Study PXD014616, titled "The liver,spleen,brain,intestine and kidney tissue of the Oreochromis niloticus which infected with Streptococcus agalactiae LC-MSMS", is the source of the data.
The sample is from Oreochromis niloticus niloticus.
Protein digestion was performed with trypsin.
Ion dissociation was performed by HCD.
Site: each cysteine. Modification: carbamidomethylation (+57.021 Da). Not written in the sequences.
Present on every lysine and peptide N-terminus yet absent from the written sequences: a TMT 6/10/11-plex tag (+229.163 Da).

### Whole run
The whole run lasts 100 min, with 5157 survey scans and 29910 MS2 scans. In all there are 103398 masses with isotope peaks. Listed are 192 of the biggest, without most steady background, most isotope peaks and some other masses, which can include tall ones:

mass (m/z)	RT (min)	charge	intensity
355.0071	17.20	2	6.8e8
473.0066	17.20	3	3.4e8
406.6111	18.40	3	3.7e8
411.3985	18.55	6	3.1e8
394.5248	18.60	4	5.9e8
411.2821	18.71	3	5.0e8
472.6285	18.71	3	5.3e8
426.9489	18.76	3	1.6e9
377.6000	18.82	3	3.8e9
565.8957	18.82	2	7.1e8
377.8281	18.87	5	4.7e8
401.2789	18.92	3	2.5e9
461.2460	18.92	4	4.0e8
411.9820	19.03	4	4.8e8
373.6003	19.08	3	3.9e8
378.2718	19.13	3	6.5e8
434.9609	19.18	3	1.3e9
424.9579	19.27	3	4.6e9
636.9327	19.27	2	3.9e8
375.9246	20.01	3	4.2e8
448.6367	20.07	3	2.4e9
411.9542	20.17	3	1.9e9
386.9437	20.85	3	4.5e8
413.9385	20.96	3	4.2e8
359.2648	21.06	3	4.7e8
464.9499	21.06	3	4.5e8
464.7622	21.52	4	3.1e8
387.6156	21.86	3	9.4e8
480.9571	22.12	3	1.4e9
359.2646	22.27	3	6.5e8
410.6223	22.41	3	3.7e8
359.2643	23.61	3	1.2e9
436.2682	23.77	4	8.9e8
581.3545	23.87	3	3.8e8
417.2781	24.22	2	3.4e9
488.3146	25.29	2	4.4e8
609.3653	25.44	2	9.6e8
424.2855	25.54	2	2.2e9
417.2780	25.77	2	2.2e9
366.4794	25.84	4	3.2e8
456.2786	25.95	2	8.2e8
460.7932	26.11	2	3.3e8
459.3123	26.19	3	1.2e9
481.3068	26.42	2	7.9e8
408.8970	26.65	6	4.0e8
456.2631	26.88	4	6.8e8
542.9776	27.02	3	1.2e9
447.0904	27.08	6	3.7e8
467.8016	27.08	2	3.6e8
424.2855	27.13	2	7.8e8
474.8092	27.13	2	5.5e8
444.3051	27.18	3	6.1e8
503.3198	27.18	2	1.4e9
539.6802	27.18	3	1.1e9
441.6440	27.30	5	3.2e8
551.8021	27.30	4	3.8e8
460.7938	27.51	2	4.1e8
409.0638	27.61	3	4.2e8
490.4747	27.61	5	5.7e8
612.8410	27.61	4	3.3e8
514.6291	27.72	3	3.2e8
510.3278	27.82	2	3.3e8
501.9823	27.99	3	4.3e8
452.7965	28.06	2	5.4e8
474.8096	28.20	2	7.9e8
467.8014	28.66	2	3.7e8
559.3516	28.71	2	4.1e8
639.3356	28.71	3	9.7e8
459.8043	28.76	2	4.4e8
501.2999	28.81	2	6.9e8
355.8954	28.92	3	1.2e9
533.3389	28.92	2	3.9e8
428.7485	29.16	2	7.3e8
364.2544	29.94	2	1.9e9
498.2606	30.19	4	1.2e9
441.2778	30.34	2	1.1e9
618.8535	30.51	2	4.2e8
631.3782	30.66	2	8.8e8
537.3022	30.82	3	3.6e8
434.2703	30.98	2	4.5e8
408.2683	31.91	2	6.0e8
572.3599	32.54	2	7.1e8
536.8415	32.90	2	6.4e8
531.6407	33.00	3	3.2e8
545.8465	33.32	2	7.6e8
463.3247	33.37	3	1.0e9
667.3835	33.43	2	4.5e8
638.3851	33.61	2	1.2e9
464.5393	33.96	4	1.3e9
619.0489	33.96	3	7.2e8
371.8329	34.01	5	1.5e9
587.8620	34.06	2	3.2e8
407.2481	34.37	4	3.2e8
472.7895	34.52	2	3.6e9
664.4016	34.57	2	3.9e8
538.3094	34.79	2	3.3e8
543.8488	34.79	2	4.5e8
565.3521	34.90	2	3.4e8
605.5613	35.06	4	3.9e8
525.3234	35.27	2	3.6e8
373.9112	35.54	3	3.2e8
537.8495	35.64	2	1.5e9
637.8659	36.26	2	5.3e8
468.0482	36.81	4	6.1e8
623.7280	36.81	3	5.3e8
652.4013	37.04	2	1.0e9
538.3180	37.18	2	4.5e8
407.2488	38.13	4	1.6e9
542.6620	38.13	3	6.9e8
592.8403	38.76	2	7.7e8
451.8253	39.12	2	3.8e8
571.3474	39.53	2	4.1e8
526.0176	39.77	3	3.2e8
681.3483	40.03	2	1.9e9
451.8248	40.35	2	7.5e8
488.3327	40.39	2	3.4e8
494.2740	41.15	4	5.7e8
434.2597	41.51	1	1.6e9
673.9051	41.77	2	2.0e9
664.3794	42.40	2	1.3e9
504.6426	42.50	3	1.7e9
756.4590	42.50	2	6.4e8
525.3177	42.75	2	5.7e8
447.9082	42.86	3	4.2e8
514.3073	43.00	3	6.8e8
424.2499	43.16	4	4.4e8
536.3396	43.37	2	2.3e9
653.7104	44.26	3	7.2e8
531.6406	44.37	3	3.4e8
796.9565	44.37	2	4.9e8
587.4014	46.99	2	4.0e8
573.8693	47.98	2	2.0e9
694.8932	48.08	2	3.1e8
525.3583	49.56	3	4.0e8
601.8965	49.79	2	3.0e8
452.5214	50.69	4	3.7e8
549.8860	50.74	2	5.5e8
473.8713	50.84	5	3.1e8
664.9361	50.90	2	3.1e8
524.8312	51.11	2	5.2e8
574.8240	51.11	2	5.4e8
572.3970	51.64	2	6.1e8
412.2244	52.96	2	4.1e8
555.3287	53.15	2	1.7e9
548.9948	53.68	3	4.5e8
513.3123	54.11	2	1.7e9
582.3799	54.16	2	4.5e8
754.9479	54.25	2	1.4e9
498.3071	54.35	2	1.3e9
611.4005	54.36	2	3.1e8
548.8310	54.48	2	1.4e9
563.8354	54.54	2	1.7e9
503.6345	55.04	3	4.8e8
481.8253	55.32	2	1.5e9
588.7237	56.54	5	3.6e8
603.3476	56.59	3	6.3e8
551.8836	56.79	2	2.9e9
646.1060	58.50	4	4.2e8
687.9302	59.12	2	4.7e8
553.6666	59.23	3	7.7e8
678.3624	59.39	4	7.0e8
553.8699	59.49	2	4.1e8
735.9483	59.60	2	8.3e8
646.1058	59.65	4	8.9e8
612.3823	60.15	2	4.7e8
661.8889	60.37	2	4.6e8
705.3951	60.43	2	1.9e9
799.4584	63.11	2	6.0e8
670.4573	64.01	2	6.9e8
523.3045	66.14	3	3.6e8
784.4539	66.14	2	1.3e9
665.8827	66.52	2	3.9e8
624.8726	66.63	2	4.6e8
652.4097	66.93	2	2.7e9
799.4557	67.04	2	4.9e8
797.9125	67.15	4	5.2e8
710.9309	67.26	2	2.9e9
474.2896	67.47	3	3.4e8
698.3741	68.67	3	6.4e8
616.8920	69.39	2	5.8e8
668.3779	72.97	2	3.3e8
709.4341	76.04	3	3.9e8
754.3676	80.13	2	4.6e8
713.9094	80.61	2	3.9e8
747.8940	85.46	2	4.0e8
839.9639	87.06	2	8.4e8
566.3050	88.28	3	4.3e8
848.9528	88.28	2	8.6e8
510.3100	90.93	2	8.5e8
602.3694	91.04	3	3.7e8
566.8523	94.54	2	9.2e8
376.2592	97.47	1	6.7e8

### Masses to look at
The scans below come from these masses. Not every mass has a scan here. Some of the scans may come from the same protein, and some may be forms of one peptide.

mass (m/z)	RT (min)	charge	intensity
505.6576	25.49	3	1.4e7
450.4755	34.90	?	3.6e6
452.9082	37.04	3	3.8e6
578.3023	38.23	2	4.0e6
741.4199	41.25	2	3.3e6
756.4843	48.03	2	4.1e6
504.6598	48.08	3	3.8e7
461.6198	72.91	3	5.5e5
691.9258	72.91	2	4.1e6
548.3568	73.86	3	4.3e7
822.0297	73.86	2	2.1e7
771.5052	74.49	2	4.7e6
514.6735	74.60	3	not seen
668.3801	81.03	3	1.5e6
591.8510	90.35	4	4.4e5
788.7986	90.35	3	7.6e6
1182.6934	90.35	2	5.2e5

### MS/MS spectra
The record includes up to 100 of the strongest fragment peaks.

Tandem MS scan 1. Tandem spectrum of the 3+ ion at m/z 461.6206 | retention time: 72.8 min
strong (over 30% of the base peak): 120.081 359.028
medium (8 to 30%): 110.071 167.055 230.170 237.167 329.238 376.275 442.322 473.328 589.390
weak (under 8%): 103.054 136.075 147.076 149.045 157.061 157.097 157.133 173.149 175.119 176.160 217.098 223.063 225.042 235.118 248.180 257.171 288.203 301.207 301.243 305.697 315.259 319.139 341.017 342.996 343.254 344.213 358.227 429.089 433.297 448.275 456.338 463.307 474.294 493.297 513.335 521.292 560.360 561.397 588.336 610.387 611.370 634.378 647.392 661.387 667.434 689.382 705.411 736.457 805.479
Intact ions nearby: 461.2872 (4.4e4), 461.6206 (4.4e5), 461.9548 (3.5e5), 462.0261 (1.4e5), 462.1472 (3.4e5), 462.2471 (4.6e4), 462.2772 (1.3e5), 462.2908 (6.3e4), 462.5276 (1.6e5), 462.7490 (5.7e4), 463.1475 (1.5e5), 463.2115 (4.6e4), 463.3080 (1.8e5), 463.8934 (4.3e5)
Match: VLFFSSPK
Reliability: very strong
Competing matches: none found
From: 26S proteasome non-ATPase regulatory subunit 8 (PSMD8, I3J8C4)
Fragment assignments:
120.081  Imm-F
230.170  intact tag
237.167  y2^2
301.243  a1
329.238  b1
376.275  y1
442.322  b2
473.328  y2
560.360  y3
561.397  a3
589.390  b3
647.392  y4
736.457  b4
805.479  b5-H2O

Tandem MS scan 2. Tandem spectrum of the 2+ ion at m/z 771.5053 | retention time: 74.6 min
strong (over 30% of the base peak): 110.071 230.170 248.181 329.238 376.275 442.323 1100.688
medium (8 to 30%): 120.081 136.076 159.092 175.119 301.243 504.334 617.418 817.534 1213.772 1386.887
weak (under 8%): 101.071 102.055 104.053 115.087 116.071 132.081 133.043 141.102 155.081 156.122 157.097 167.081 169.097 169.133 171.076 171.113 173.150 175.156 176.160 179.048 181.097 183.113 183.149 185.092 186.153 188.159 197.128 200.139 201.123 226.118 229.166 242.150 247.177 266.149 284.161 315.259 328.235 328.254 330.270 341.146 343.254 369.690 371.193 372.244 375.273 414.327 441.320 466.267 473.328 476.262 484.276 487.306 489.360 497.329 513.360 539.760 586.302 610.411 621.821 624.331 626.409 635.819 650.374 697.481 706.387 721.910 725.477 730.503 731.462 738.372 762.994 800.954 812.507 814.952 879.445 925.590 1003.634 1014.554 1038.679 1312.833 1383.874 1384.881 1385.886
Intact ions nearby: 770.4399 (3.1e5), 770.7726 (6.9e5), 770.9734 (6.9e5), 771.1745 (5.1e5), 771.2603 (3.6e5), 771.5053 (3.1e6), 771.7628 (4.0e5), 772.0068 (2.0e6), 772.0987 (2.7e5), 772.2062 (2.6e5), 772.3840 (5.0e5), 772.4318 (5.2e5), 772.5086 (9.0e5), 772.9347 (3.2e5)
Match: VLPSVSLLQK
Reliability: very strong
Competing matches: none found
From: Class I histocompatibility antigen, F10 alpha chain (LOC106096465, A0A669F755)
Fragment assignments:
101.071  Imm-Q
230.170  intact tag
266.149  int. PSV-H2O
284.161  int. PSV
301.243  a1
329.238  b1
371.193  int. PSVS
376.275  y1
414.327  a2
442.323  b2
484.276  int. PSVSL
487.306  y2-NH3
504.334  y2
617.418  y3
626.409  b4
697.481  a5
725.477  b5
730.503  y4
762.994  parent-NH3^2
812.507  b6
817.534  y5
925.590  b7
1003.634  y7
1038.679  b8
1100.688  y8
1213.772  y9

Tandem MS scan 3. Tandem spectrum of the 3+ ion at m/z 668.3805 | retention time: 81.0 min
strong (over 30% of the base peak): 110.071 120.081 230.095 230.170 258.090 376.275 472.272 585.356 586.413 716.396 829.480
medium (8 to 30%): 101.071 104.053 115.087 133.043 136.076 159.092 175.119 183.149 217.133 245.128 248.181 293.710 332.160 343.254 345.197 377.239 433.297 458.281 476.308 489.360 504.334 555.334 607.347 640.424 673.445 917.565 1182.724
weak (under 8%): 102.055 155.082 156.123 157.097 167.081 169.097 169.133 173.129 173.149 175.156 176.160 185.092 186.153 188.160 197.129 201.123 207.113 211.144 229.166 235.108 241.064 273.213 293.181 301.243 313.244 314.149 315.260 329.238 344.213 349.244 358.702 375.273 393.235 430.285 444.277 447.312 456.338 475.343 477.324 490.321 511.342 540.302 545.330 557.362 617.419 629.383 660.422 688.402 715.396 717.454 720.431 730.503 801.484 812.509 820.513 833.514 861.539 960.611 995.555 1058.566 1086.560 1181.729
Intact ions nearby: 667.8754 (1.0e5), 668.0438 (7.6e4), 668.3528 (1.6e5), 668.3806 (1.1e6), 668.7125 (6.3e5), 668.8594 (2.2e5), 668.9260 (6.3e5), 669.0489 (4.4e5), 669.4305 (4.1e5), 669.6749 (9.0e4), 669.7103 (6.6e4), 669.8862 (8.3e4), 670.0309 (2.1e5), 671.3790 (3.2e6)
Match: NQLMLPCPFSPLK
Reliability: very strong
Competing matches: none found
From: Nipsnap homolog 3A (C. elegans) (NIPSNAP3A, I3IZG0)
Fragment assignments:
101.071  Imm-Q
104.053  Imm-M
120.081  Imm-F
133.043  Imm-C(cam)
230.170  intact tag
293.710  y3^2
314.149  int. PFS-H2O
332.160  int. PFS
344.213  b1
376.275  y1
444.277  a2
472.272  b2
489.360  y2
557.362  a3
585.356  b3
586.413  y3
673.445  y4
688.402  a4
716.396  b4
801.484  a5
820.513  y5
829.480  b5
917.565  y6
1058.566  a7
1086.560  b7

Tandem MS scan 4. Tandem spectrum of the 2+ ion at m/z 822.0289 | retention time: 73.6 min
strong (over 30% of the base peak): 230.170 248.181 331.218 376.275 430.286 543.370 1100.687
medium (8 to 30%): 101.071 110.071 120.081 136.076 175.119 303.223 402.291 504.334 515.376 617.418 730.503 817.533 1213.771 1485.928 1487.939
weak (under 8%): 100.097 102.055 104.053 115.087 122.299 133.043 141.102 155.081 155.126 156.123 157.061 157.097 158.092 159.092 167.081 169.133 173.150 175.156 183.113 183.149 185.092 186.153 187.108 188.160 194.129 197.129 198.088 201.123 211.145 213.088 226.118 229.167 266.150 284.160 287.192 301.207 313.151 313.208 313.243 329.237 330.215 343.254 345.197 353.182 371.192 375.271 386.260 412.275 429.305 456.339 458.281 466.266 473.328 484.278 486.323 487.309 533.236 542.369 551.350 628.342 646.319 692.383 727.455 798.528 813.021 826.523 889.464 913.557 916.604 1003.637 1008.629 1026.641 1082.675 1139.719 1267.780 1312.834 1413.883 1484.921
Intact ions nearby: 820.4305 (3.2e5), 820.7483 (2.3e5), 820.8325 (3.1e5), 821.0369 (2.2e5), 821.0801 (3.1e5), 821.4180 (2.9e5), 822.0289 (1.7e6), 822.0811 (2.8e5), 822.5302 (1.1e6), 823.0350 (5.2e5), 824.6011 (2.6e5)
Compared with scan 2, this peptide measures about 101.05 Da heavier. Recurring here: that scan's y1, y2, y3, y4, y5, y7, y8 and y9. Shifted by that mass: that scan's b1 to 430.286 (b2 here), b2 to 543.370 (b3 here), b4 to 727.455 (b5 here), b5 to 826.523 (b6 here), b6 to 913.557 (b7 here).
Match: TVLPSVSLLQK
Reliability: very strong
Competing matches: none found
From: Class I histocompatibility antigen, F10 alpha chain (LOC106096465, A0A669F755)
Fragment assignments:
101.071  Imm-Q
157.097  int. PS-CO
167.081  int. PS-H2O
183.113  int. SL-H2O
183.149  int. LP-CO
185.092  int. PS
187.108  int. SV
201.123  int. SL
211.145  int. LP
230.170  intact tag
266.150  int. PSV-H2O
284.160  int. PSV
303.223  a1
331.218  b1
371.192  int. PSVS
376.275  y1
402.291  a2
412.275  b2-H2O
430.286  b2
484.278  int. PSVSL
486.323  y2-H2O
487.309  y2-NH3
504.334  y2
515.376  a3
543.370  b3
617.418  y3
727.455  b5
730.503  y4
798.528  a6
813.021  parent-H2O^2
817.533  y5
826.523  b6
913.557  b7
916.604  y6
1003.637  y7
1008.629  b8-H2O
1026.641  b8
1082.675  y8-H2O
1100.687  y8
1139.719  b9
1213.771  y9
1267.780  b10
1312.834  y10

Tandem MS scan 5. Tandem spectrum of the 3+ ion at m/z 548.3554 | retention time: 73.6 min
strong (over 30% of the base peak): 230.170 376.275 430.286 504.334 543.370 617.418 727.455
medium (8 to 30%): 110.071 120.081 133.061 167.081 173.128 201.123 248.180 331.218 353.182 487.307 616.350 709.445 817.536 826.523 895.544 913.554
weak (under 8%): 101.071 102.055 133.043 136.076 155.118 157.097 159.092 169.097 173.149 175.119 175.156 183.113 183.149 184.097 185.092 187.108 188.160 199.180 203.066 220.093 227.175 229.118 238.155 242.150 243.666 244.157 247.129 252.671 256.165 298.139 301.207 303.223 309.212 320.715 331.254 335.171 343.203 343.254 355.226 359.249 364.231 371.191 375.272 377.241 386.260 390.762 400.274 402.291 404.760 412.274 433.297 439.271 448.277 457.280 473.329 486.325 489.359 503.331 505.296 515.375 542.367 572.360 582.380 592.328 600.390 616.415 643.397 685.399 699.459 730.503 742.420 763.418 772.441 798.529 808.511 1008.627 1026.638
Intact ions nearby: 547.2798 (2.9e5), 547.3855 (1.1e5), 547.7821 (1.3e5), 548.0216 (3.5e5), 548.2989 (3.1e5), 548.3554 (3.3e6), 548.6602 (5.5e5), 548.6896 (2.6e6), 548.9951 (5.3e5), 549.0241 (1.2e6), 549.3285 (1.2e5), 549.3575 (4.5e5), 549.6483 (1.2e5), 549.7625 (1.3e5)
Same neutral mass as scan 4, in a different charge state and at about the same time. Shared peaks include that scan's b6, b7, b8, y1, y2, y3, y4 and y5.
Match: TVLPSVSLLQK
Reliability: very strong
Competing matches: none found
From: Class I histocompatibility antigen, F10 alpha chain (LOC106096465, A0A669F755)
Fragment assignments:
101.071  Imm-Q
157.097  int. PS-CO
167.081  int. PS-H2O
169.097  int. SV-H2O
173.128  int. SL-CO
183.113  int. SL-H2O
185.092  int. PS
187.108  int. SV
199.180  int. LL-CO
201.123  int. SL
227.175  int. LL
230.170  intact tag
242.150  int. LQ
244.157  y2-NH3^2
252.671  y2^2
303.223  a1
309.212  y3^2
331.218  b1
359.249  y1-NH3
371.191  int. PSVS
376.275  y1
402.291  a2
412.274  b2-H2O
430.286  b2
486.325  y2-H2O
487.307  y2-NH3
504.334  y2
515.375  a3
543.370  b3
600.390  y3-NH3
617.418  y3
699.459  a5
709.445  b5-H2O
727.455  b5
730.503  y4
798.529  a6
808.511  b6-H2O
817.536  y5
826.523  b6
895.544  b7-H2O
913.554  b7
1008.627  b8-H2O
1026.638  b8

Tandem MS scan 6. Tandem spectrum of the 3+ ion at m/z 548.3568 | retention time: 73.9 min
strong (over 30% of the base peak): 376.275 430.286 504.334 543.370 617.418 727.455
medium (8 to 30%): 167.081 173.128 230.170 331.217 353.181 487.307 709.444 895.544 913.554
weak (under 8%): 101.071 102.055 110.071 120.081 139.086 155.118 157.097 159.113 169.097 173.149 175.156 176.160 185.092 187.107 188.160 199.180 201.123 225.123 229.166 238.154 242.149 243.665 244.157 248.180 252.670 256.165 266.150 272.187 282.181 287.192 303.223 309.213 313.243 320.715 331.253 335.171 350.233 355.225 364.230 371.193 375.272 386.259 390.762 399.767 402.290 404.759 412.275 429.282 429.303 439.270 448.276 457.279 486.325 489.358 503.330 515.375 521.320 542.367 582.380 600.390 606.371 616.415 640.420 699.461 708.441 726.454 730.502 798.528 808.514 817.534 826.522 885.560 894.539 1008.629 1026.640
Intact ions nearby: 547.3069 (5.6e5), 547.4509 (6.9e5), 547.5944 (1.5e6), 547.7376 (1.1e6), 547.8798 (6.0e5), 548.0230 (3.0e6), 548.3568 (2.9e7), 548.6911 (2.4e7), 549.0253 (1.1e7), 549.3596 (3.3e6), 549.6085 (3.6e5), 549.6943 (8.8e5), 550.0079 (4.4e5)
The same precursor as scan 5 and at about the same time. Recurring here: that scan's b8, y1, y2, y2^2, y3, y3^2, y4 and y5.
Match: TVLPSVSLLQK
Reliability: very strong
Competing matches: none found
From: Class I histocompatibility antigen, F10 alpha chain (LOC106096465, A0A669F755)
Fragment assignments:
101.071  Imm-Q
157.097  int. PS-CO
159.113  int. SV-CO
167.081  int. PS-H2O
169.097  int. SV-H2O
173.128  int. SL-CO
185.092  int. PS
187.107  int. SV
201.123  int. SL
230.170  intact tag
242.149  int. LQ
244.157  y2-NH3^2
252.670  y2^2
303.223  a1
309.213  y3^2
331.217  b1
371.193  int. PSVS
376.275  y1
402.290  a2
412.275  b2-H2O
430.286  b2
486.325  y2-H2O
487.307  y2-NH3
504.334  y2
515.375  a3
543.370  b3
600.390  y3-NH3
617.418  y3
640.420  b4
699.461  a5
709.444  b5-H2O
727.455  b5
730.502  y4
798.528  a6
808.514  b6-H2O
817.534  y5
826.522  b6
885.560  a7
895.544  b7-H2O
913.554  b7
1008.629  b8-H2O
1026.640  b8

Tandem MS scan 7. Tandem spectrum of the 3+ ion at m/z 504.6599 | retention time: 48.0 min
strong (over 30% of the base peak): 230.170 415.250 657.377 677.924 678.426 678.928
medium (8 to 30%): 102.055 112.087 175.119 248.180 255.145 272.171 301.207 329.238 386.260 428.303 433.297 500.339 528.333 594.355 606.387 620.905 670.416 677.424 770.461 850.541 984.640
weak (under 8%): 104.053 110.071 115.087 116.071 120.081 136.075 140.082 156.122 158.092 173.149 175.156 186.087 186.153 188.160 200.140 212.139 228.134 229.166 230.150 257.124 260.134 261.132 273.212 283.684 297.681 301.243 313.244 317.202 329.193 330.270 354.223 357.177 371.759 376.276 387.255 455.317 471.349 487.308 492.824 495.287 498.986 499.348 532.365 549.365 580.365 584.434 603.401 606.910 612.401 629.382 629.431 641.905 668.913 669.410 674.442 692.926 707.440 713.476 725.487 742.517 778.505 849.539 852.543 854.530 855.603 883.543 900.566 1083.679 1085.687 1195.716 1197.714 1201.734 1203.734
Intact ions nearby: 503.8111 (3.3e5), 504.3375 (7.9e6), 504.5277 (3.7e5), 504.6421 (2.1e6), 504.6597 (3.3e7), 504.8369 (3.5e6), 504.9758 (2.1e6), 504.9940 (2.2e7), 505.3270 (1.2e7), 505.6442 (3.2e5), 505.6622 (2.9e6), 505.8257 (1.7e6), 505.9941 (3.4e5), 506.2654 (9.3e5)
Match: ANIEILKPR
Reliability: very strong
Competing matches: none found
From: Class I histocompatibility antigen, F10 alpha chain (LOC106096465, A0A669F755)
Fragment assignments:
102.055  Imm-E
112.087  Imm-R-NH3
158.092  y1-NH3
175.119  y1
230.170  intact tag
255.145  y2-NH3
272.171  y2
273.212  a1
301.207  b1
357.177  int. NIE
371.759  y4^2
387.255  a2
415.250  b2
428.303  y5^2
492.824  y6^2
498.986  parent-NH3^3
500.339  a3
528.333  b3
549.365  y7^2
584.434  int. ILK
606.387  y8^2
612.401  y3-NH3
620.905  b7^2
629.382  a4
629.431  y3
657.377  b4
713.476  int. EILK
725.487  y4-NH3
742.517  y4
770.461  b5
855.603  y5
883.543  b6
984.640  y6

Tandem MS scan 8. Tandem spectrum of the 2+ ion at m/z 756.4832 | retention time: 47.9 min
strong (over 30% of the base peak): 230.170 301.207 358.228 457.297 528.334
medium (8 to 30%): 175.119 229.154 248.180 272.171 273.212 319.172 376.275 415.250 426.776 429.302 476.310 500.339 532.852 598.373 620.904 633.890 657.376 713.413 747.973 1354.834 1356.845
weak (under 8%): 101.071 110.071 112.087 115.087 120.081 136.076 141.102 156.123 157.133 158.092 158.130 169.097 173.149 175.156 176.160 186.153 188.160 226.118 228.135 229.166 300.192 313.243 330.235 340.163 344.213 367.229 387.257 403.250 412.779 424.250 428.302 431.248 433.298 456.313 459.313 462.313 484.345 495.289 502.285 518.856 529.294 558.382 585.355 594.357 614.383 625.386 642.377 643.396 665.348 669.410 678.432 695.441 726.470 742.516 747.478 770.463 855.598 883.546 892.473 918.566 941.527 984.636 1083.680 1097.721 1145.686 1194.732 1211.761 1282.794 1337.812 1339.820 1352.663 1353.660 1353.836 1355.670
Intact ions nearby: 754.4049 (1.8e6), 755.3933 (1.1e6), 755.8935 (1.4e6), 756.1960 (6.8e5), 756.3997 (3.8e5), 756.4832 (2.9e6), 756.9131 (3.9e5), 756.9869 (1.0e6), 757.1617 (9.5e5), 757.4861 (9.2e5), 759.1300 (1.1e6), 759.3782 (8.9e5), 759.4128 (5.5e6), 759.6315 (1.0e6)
The same neutral mass as scan 7, in a different charge state and at about the same time. Recurring here: scan 7's b6, b7^2, y1, y2, y4, y5, y5^2 and y6.
Match: ANIEILKPR
Reliability: very strong
Competing matches: none found
From: Class I histocompatibility antigen, F10 alpha chain (LOC106096465, A0A669F755)
Fragment assignments:
112.087  Imm-R-NH3
158.092  y1-NH3
175.119  y1
230.170  intact tag
272.171  y2
273.212  a1
301.207  b1
387.257  a2
415.250  b2
428.302  y5^2
500.339  a3
528.334  b3
620.904  b7^2
657.376  b4
742.516  y4
747.478  parent-H2O^2
747.973  parent-NH3^2
770.463  b5
855.598  y5
883.546  b6
984.636  y6
1097.721  y7
1194.732  y8-NH3
1211.761  y8
Probable co-eluting peptide: NSAYLNLADGSR, 2+, precursor 755.40. Ions: y3 319.172, b2 431.248, b3 502.285, b4 665.348, b6 892.473

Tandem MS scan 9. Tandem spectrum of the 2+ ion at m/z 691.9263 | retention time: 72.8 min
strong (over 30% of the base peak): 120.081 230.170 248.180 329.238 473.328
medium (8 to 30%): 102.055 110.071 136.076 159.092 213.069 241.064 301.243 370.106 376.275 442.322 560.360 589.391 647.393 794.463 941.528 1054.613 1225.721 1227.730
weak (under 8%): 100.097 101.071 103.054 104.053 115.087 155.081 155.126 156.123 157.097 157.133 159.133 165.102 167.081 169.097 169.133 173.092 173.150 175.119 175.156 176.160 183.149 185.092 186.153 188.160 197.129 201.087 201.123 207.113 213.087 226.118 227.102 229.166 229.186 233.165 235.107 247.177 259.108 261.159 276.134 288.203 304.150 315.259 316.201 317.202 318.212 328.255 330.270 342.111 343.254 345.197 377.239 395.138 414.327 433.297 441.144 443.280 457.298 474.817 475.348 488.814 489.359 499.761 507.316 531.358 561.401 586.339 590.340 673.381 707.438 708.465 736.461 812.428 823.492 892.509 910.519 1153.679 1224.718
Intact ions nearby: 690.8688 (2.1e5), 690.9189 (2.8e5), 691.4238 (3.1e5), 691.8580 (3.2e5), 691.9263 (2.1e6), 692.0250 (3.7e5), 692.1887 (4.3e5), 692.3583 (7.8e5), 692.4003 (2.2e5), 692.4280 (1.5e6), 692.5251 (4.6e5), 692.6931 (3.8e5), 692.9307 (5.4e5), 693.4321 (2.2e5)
Same neutral mass as scan 1, in a different charge state and at about the same time. Recurring here: scan 1's b1, b2, b3, b4, y1, y2, y3 and y4.
Match: VLFFSSPK
Reliability: very strong
Competing matches: none found
From: 26S proteasome non-ATPase regulatory subunit 8 (PSMD8, I3J8C4)
Fragment assignments:
120.081  Imm-F
230.170  intact tag
301.243  a1
329.238  b1
376.275  y1
414.327  a2
442.322  b2
473.328  y2
560.360  y3
561.401  a3
589.391  b3
647.393  y4
708.465  a4
736.461  b4
794.463  y5
823.492  b5
892.509  b6-H2O
910.519  b6
941.528  y6
1054.613  y7

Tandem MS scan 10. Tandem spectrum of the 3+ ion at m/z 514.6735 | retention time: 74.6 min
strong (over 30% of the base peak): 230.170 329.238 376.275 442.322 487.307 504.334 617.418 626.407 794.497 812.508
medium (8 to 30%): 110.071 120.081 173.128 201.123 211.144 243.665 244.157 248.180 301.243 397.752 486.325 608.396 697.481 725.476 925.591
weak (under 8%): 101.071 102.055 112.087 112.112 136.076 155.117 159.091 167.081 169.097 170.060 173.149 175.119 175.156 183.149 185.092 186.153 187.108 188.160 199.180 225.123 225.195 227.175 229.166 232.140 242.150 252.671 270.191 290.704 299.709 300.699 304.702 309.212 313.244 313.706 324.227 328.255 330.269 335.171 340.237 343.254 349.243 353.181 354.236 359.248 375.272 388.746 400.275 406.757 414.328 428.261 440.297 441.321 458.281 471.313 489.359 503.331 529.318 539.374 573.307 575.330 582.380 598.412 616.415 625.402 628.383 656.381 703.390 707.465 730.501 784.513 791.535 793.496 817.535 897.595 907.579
The same neutral mass as scan 2, in a different charge state and at about the same time. The peaks in common include that scan's b5, b6, b7, y1, y2, y3, y4 and y5.
Match: VLPSVSLLQK
Reliability: very strong
Competing matches: none found
From: Class I histocompatibility antigen, F10 alpha chain (LOC106096465, A0A669F755)
Fragment assignments:
101.071  Imm-Q
167.081  int. PS-H2O
169.097  int. SV-H2O
173.128  int. SL-CO
183.149  int. LP-CO
185.092  int. PS
187.108  int. SV
199.180  int. LL-CO
201.123  int. SL
211.144  int. LP
227.175  int. LL
230.170  intact tag
242.150  int. LQ
244.157  y2-NH3^2
252.671  y2^2
300.699  y3-NH3^2
301.243  a1
309.212  y3^2
329.238  b1
359.248  y1-NH3
376.275  y1
414.328  a2
442.322  b2
486.325  y2-H2O
487.307  y2-NH3
504.334  y2
539.374  b3
598.412  a4
608.396  b4-H2O
617.418  y3
626.407  b4
697.481  a5
707.465  b5-H2O
725.476  b5
730.501  y4
784.513  a6
794.497  b6-H2O
812.508  b6
817.535  y5
897.595  a7
907.579  b7-H2O
925.591  b7

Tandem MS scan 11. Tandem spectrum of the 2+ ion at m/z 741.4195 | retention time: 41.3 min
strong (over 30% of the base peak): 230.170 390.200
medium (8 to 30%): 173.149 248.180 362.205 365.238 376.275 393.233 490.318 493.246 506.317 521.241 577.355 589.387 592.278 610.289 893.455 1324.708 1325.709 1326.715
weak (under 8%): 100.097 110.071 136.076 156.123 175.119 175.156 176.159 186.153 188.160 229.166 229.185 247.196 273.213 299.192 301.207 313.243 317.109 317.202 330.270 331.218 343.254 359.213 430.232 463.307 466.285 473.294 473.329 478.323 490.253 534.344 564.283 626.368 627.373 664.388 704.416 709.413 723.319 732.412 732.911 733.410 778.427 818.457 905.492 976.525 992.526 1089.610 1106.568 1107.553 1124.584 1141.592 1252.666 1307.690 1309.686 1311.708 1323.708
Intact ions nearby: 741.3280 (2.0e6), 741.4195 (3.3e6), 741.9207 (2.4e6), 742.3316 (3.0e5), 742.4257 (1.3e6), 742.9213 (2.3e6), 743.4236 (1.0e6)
Match: YLASNDVNK
Reliability: very strong
Competing matches: none found
From: Proteasome subunit beta (PSMB8, I3KVV6)
Fragment assignments:
136.076  Imm-Y
230.170  intact tag
317.109  int. SND
365.238  a1
376.275  y1
393.233  b1
473.294  y2-NH3
478.323  a2
490.318  y2
506.317  b2
577.355  b3
589.387  y3
664.388  b4
704.416  y4
732.412  parent-H2O^2
732.911  parent-NH3^2
733.410  parent-NH3^2 isotope
778.427  b5
818.457  y5
893.455  b6
905.492  y6
976.525  y7
992.526  b7
1089.610  y8
1106.568  b8

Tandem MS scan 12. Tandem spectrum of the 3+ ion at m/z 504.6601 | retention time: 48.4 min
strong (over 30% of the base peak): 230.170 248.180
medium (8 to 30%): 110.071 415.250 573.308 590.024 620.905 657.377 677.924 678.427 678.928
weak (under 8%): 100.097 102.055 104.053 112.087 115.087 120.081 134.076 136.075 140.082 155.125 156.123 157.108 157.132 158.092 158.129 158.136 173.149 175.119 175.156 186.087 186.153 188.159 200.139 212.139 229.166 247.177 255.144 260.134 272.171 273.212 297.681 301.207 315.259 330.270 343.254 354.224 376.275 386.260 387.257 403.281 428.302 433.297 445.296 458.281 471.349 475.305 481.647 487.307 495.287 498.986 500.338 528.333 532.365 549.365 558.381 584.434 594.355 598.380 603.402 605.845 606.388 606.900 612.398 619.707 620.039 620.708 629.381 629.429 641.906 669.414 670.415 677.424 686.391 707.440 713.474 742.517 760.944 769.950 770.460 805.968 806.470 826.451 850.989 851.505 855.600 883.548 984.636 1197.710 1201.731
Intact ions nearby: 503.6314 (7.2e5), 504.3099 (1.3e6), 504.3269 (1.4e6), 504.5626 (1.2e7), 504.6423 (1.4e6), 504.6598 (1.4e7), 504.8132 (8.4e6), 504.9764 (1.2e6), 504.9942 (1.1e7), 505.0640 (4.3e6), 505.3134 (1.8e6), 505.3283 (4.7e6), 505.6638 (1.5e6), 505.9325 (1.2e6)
The same precursor as scan 7 and at about the same time. Shared peaks include scan 7's y2, y3, y4, y5, y5^2, y6, y7^2 and y8^2.
Match: ANIEILKPR
Reliability: very strong
Competing matches: none found
From: Class I histocompatibility antigen, F10 alpha chain (LOC106096465, A0A669F755)
Fragment assignments:
102.055  Imm-E
112.087  Imm-R-NH3
157.108  y1-H2O
158.092  y1-NH3
175.119  y1
230.170  intact tag
255.144  y2-NH3
272.171  y2
273.212  a1
301.207  b1
387.257  a2
415.250  b2
428.302  y5^2
498.986  parent-NH3^3
500.338  a3
528.333  b3
549.365  y7^2
584.434  int. ILK
606.388  y8^2
612.398  y3-NH3
620.905  b7^2
629.381  a4
629.429  y3
657.377  b4
713.474  int. EILK
742.517  y4
770.460  b5
855.600  y5
883.548  b6
984.636  y6

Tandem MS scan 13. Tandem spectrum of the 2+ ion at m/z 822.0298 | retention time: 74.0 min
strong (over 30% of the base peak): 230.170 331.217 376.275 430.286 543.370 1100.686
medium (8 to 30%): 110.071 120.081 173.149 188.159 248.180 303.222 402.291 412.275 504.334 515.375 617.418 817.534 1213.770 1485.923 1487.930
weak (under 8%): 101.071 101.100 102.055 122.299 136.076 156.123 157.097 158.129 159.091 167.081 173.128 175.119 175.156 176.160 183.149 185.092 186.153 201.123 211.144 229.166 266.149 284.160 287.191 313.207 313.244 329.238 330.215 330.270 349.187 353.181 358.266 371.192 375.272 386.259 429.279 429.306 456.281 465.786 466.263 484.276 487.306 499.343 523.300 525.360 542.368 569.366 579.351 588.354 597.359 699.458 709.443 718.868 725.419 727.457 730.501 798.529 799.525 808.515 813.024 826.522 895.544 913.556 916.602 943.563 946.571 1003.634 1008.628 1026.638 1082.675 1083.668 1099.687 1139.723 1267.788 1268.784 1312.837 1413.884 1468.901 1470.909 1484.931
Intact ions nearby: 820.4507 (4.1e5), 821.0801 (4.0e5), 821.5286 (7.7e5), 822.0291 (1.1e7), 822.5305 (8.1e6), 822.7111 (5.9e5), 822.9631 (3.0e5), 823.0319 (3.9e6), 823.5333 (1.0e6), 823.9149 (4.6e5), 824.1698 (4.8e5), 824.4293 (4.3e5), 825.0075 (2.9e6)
Same neutral mass as scan 5, at another charge and at about the same time. The peaks in common include scan 5's b6, b7, b8, y1, y2, y3, y4 and y5.
Match: TVLPSVSLLQK
Reliability: very strong
Competing matches: none found
From: Class I histocompatibility antigen, F10 alpha chain (LOC106096465, A0A669F755)
Fragment assignments:
101.071  Imm-Q
157.097  int. PS-CO
167.081  int. PS-H2O
173.128  int. SL-CO
183.149  int. LP-CO
185.092  int. PS
201.123  int. SL
211.144  int. LP
230.170  intact tag
266.149  int. PSV-H2O
284.160  int. PSV
303.222  a1
331.217  b1
358.266  y1-H2O
371.192  int. PSVS
376.275  y1
402.291  a2
412.275  b2-H2O
430.286  b2
484.276  int. PSVSL
487.306  y2-NH3
504.334  y2
515.375  a3
525.360  b3-H2O
543.370  b3
597.359  int. PSVSLL
617.418  y3
699.458  a5
709.443  b5-H2O
727.457  b5
730.501  y4
798.529  a6
799.525  y5-H2O
808.515  b6-H2O
813.024  parent-H2O^2
817.534  y5
826.522  b6
895.544  b7-H2O
913.556  b7
916.602  y6
1003.634  y7
1008.628  b8-H2O
1026.638  b8
1082.675  y8-H2O
1083.668  y8-NH3
1100.686  y8
1139.723  b9
1213.770  y9
1267.788  b10
1268.784  b10 isotope
1312.837  y10

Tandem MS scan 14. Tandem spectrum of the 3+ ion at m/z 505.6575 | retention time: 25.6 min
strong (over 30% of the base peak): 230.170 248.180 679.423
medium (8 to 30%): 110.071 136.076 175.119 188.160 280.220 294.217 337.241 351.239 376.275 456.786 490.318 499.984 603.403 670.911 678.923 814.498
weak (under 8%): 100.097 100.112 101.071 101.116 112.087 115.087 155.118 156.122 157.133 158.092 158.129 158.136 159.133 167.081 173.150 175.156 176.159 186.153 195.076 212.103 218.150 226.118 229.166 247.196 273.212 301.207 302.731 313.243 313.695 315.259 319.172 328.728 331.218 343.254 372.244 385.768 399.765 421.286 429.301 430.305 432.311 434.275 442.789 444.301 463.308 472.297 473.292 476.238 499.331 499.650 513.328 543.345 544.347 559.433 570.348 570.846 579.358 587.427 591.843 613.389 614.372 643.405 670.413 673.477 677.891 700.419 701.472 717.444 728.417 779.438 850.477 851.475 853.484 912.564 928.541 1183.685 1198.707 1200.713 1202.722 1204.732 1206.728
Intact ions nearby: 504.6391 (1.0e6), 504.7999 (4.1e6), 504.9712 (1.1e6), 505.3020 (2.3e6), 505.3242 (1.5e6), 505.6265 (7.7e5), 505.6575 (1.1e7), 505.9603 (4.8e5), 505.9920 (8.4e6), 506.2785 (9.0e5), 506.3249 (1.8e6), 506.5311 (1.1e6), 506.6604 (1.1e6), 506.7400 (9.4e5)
Match: KNPNLNK
Reliability: very strong
Competing matches: none found
From: 26S proteasome non-ATPase regulatory subunit 8 (PSMD8, I3J8C4)
Fragment assignments:
230.170  intact tag
294.217  b1^2
351.239  b2^2
376.275  y1
399.765  b3^2
456.786  b4^2
473.292  y2-NH3
490.318  y2
499.650  parent-H2O^3
499.984  parent-NH3^3
513.328  b5^2
559.433  a1
570.348  b6^2
587.427  b1
603.403  y3
673.477  a2
700.419  y4-NH3
701.472  b2
717.444  y4
814.498  y5
912.564  b4
928.541  y6

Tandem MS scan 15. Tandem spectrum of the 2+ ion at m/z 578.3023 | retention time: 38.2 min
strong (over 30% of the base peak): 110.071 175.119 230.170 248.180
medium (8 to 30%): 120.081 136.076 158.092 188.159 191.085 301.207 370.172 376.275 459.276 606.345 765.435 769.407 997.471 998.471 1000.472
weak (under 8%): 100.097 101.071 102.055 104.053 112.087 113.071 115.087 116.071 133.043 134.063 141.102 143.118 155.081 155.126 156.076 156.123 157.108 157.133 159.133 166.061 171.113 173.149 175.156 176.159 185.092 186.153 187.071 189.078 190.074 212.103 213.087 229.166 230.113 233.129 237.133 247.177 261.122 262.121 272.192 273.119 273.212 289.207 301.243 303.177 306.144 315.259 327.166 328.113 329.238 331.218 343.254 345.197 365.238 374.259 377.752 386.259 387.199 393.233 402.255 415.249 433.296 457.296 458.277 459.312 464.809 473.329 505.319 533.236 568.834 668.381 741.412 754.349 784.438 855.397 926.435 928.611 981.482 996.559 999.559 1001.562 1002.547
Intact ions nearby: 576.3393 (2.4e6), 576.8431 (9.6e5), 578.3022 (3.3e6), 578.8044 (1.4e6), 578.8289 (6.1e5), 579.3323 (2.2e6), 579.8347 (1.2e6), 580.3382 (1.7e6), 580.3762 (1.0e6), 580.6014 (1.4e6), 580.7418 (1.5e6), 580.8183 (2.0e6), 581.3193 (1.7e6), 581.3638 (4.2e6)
Match: ATGFYPDR
Reliability: very strong
Competing matches: none found
From: Class I histocompatibility antigen, F10 alpha chain (LOC106096465, A0A669F755)
Fragment assignments:
112.087  Imm-R-NH3
120.081  Imm-F
136.076  Imm-Y
157.108  y1-H2O
158.092  y1-NH3
175.119  y1
230.170  intact tag
273.119  y2-NH3
273.212  a1
301.207  b1
306.144  int. TGF
370.172  y3-NH3
374.259  a2
387.199  y3
402.255  b2
459.276  b3
533.236  y4-NH3
606.345  b4
741.412  a5
754.349  y6
769.407  b5
855.397  y7
981.482  b7

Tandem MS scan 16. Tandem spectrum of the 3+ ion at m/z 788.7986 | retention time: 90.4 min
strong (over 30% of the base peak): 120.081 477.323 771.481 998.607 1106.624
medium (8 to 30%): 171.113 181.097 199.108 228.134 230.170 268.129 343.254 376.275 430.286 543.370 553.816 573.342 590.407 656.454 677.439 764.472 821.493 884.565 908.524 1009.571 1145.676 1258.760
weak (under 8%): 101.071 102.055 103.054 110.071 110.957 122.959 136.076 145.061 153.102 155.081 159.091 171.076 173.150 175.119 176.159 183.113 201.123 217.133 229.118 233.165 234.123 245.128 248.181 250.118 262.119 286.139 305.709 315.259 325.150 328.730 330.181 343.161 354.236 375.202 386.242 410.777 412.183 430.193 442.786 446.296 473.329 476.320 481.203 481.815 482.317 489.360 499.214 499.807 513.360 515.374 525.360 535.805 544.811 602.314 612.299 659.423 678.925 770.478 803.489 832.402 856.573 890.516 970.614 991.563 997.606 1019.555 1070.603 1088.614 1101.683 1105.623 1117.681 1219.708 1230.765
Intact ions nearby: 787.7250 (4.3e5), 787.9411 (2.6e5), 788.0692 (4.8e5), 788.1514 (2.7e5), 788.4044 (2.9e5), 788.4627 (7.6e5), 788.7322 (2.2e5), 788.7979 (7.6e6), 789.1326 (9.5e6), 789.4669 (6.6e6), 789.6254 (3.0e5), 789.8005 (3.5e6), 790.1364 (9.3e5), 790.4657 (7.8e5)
Match: ISLLDLNFLPTSGSSLTK
Reliability: very strong
Competing matches: none found
From: 26S proteasome non-ATPase regulatory subunit 8 (PSMD8, I3J8C4)
Fragment assignments:
120.081  Imm-F
145.061  int. SG
171.113  int. PT-CO
181.097  int. PT-H2O
183.113  int. SL-H2O
199.108  int. PT
201.123  int. SL
228.134  int. LN
229.118  int. LD
230.170  intact tag
234.123  int. NF-CO
262.119  int. NF
268.129  int. PTS-H2O
286.139  int. PTS
315.259  a1
343.161  int. DLN
343.254  b1
375.202  int. LNF
376.275  y1
430.193  int. PTSGS
430.286  b2
477.323  y2
515.374  a3
525.360  b3-H2O
543.370  b3
544.811  y9-H2O^2
553.816  y9^2
590.407  y3
656.454  b4
659.423  y4-H2O
677.439  y4
764.472  y5
771.481  b5
803.489  y6-H2O
821.493  y6
856.573  a6
884.565  b6
890.516  y7-H2O
908.524  y7
970.614  a7
991.563  y8-H2O
998.607  b7
1009.571  y8
1088.614  y9-H2O
1106.624  y9
1117.681  a8
1145.676  b8
1219.708  y10
1230.765  a9
1258.760  b9

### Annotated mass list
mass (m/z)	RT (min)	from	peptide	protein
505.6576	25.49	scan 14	KNPNLNK	PSMD8
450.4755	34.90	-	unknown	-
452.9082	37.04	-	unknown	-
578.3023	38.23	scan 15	ATGFYPDR	Class I histocompatibility antigen, F10 alpha chain (A0A669F755)
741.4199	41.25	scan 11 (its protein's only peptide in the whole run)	YLASNDVNK	PSMB8 (rests on one peptide)
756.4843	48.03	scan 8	ANIEILKPR	Class I histocompatibility antigen, F10 alpha chain (A0A669F755)
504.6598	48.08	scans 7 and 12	ANIEILKPR	Class I histocompatibility antigen, F10 alpha chain (A0A669F755)
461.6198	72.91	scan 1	VLFFSSPK	PSMD8
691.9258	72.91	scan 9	VLFFSSPK	PSMD8
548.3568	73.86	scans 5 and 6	TVLPSVSLLQK	Class I histocompatibility antigen, F10 alpha chain (A0A669F755)
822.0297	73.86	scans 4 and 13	TVLPSVSLLQK	Class I histocompatibility antigen, F10 alpha chain (A0A669F755)
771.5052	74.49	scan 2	VLPSVSLLQK	Class I histocompatibility antigen, F10 alpha chain (A0A669F755)
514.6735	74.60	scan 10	VLPSVSLLQK	Class I histocompatibility antigen, F10 alpha chain (A0A669F755)
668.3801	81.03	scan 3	NQLMLPCPFSPLK	NIPSNAP3A
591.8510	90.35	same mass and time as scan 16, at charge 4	ISLLDLNFLPTSGSSLTK	PSMD8
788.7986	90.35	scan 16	ISLLDLNFLPTSGSSLTK	PSMD8
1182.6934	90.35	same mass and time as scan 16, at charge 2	ISLLDLNFLPTSGSSLTK	PSMD8

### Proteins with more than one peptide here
- Scans 1, 9, 14 and 16: 3 peptides of 26S proteasome non-ATPase regulatory subunit 8 (PSMD8, I3J8C4). These scans cover residues 20-26, 36-53 and 198-205 of its 258 residues.
- Scans 2, 4, 5, 6, 7, 8, 10, 12, 13 and 15: 4 peptides of Class I histocompatibility antigen, F10 alpha chain (LOC106096465, A0A669F755). These scans cover residues 94-102, 200-210 and 220-227 of its 419 residues.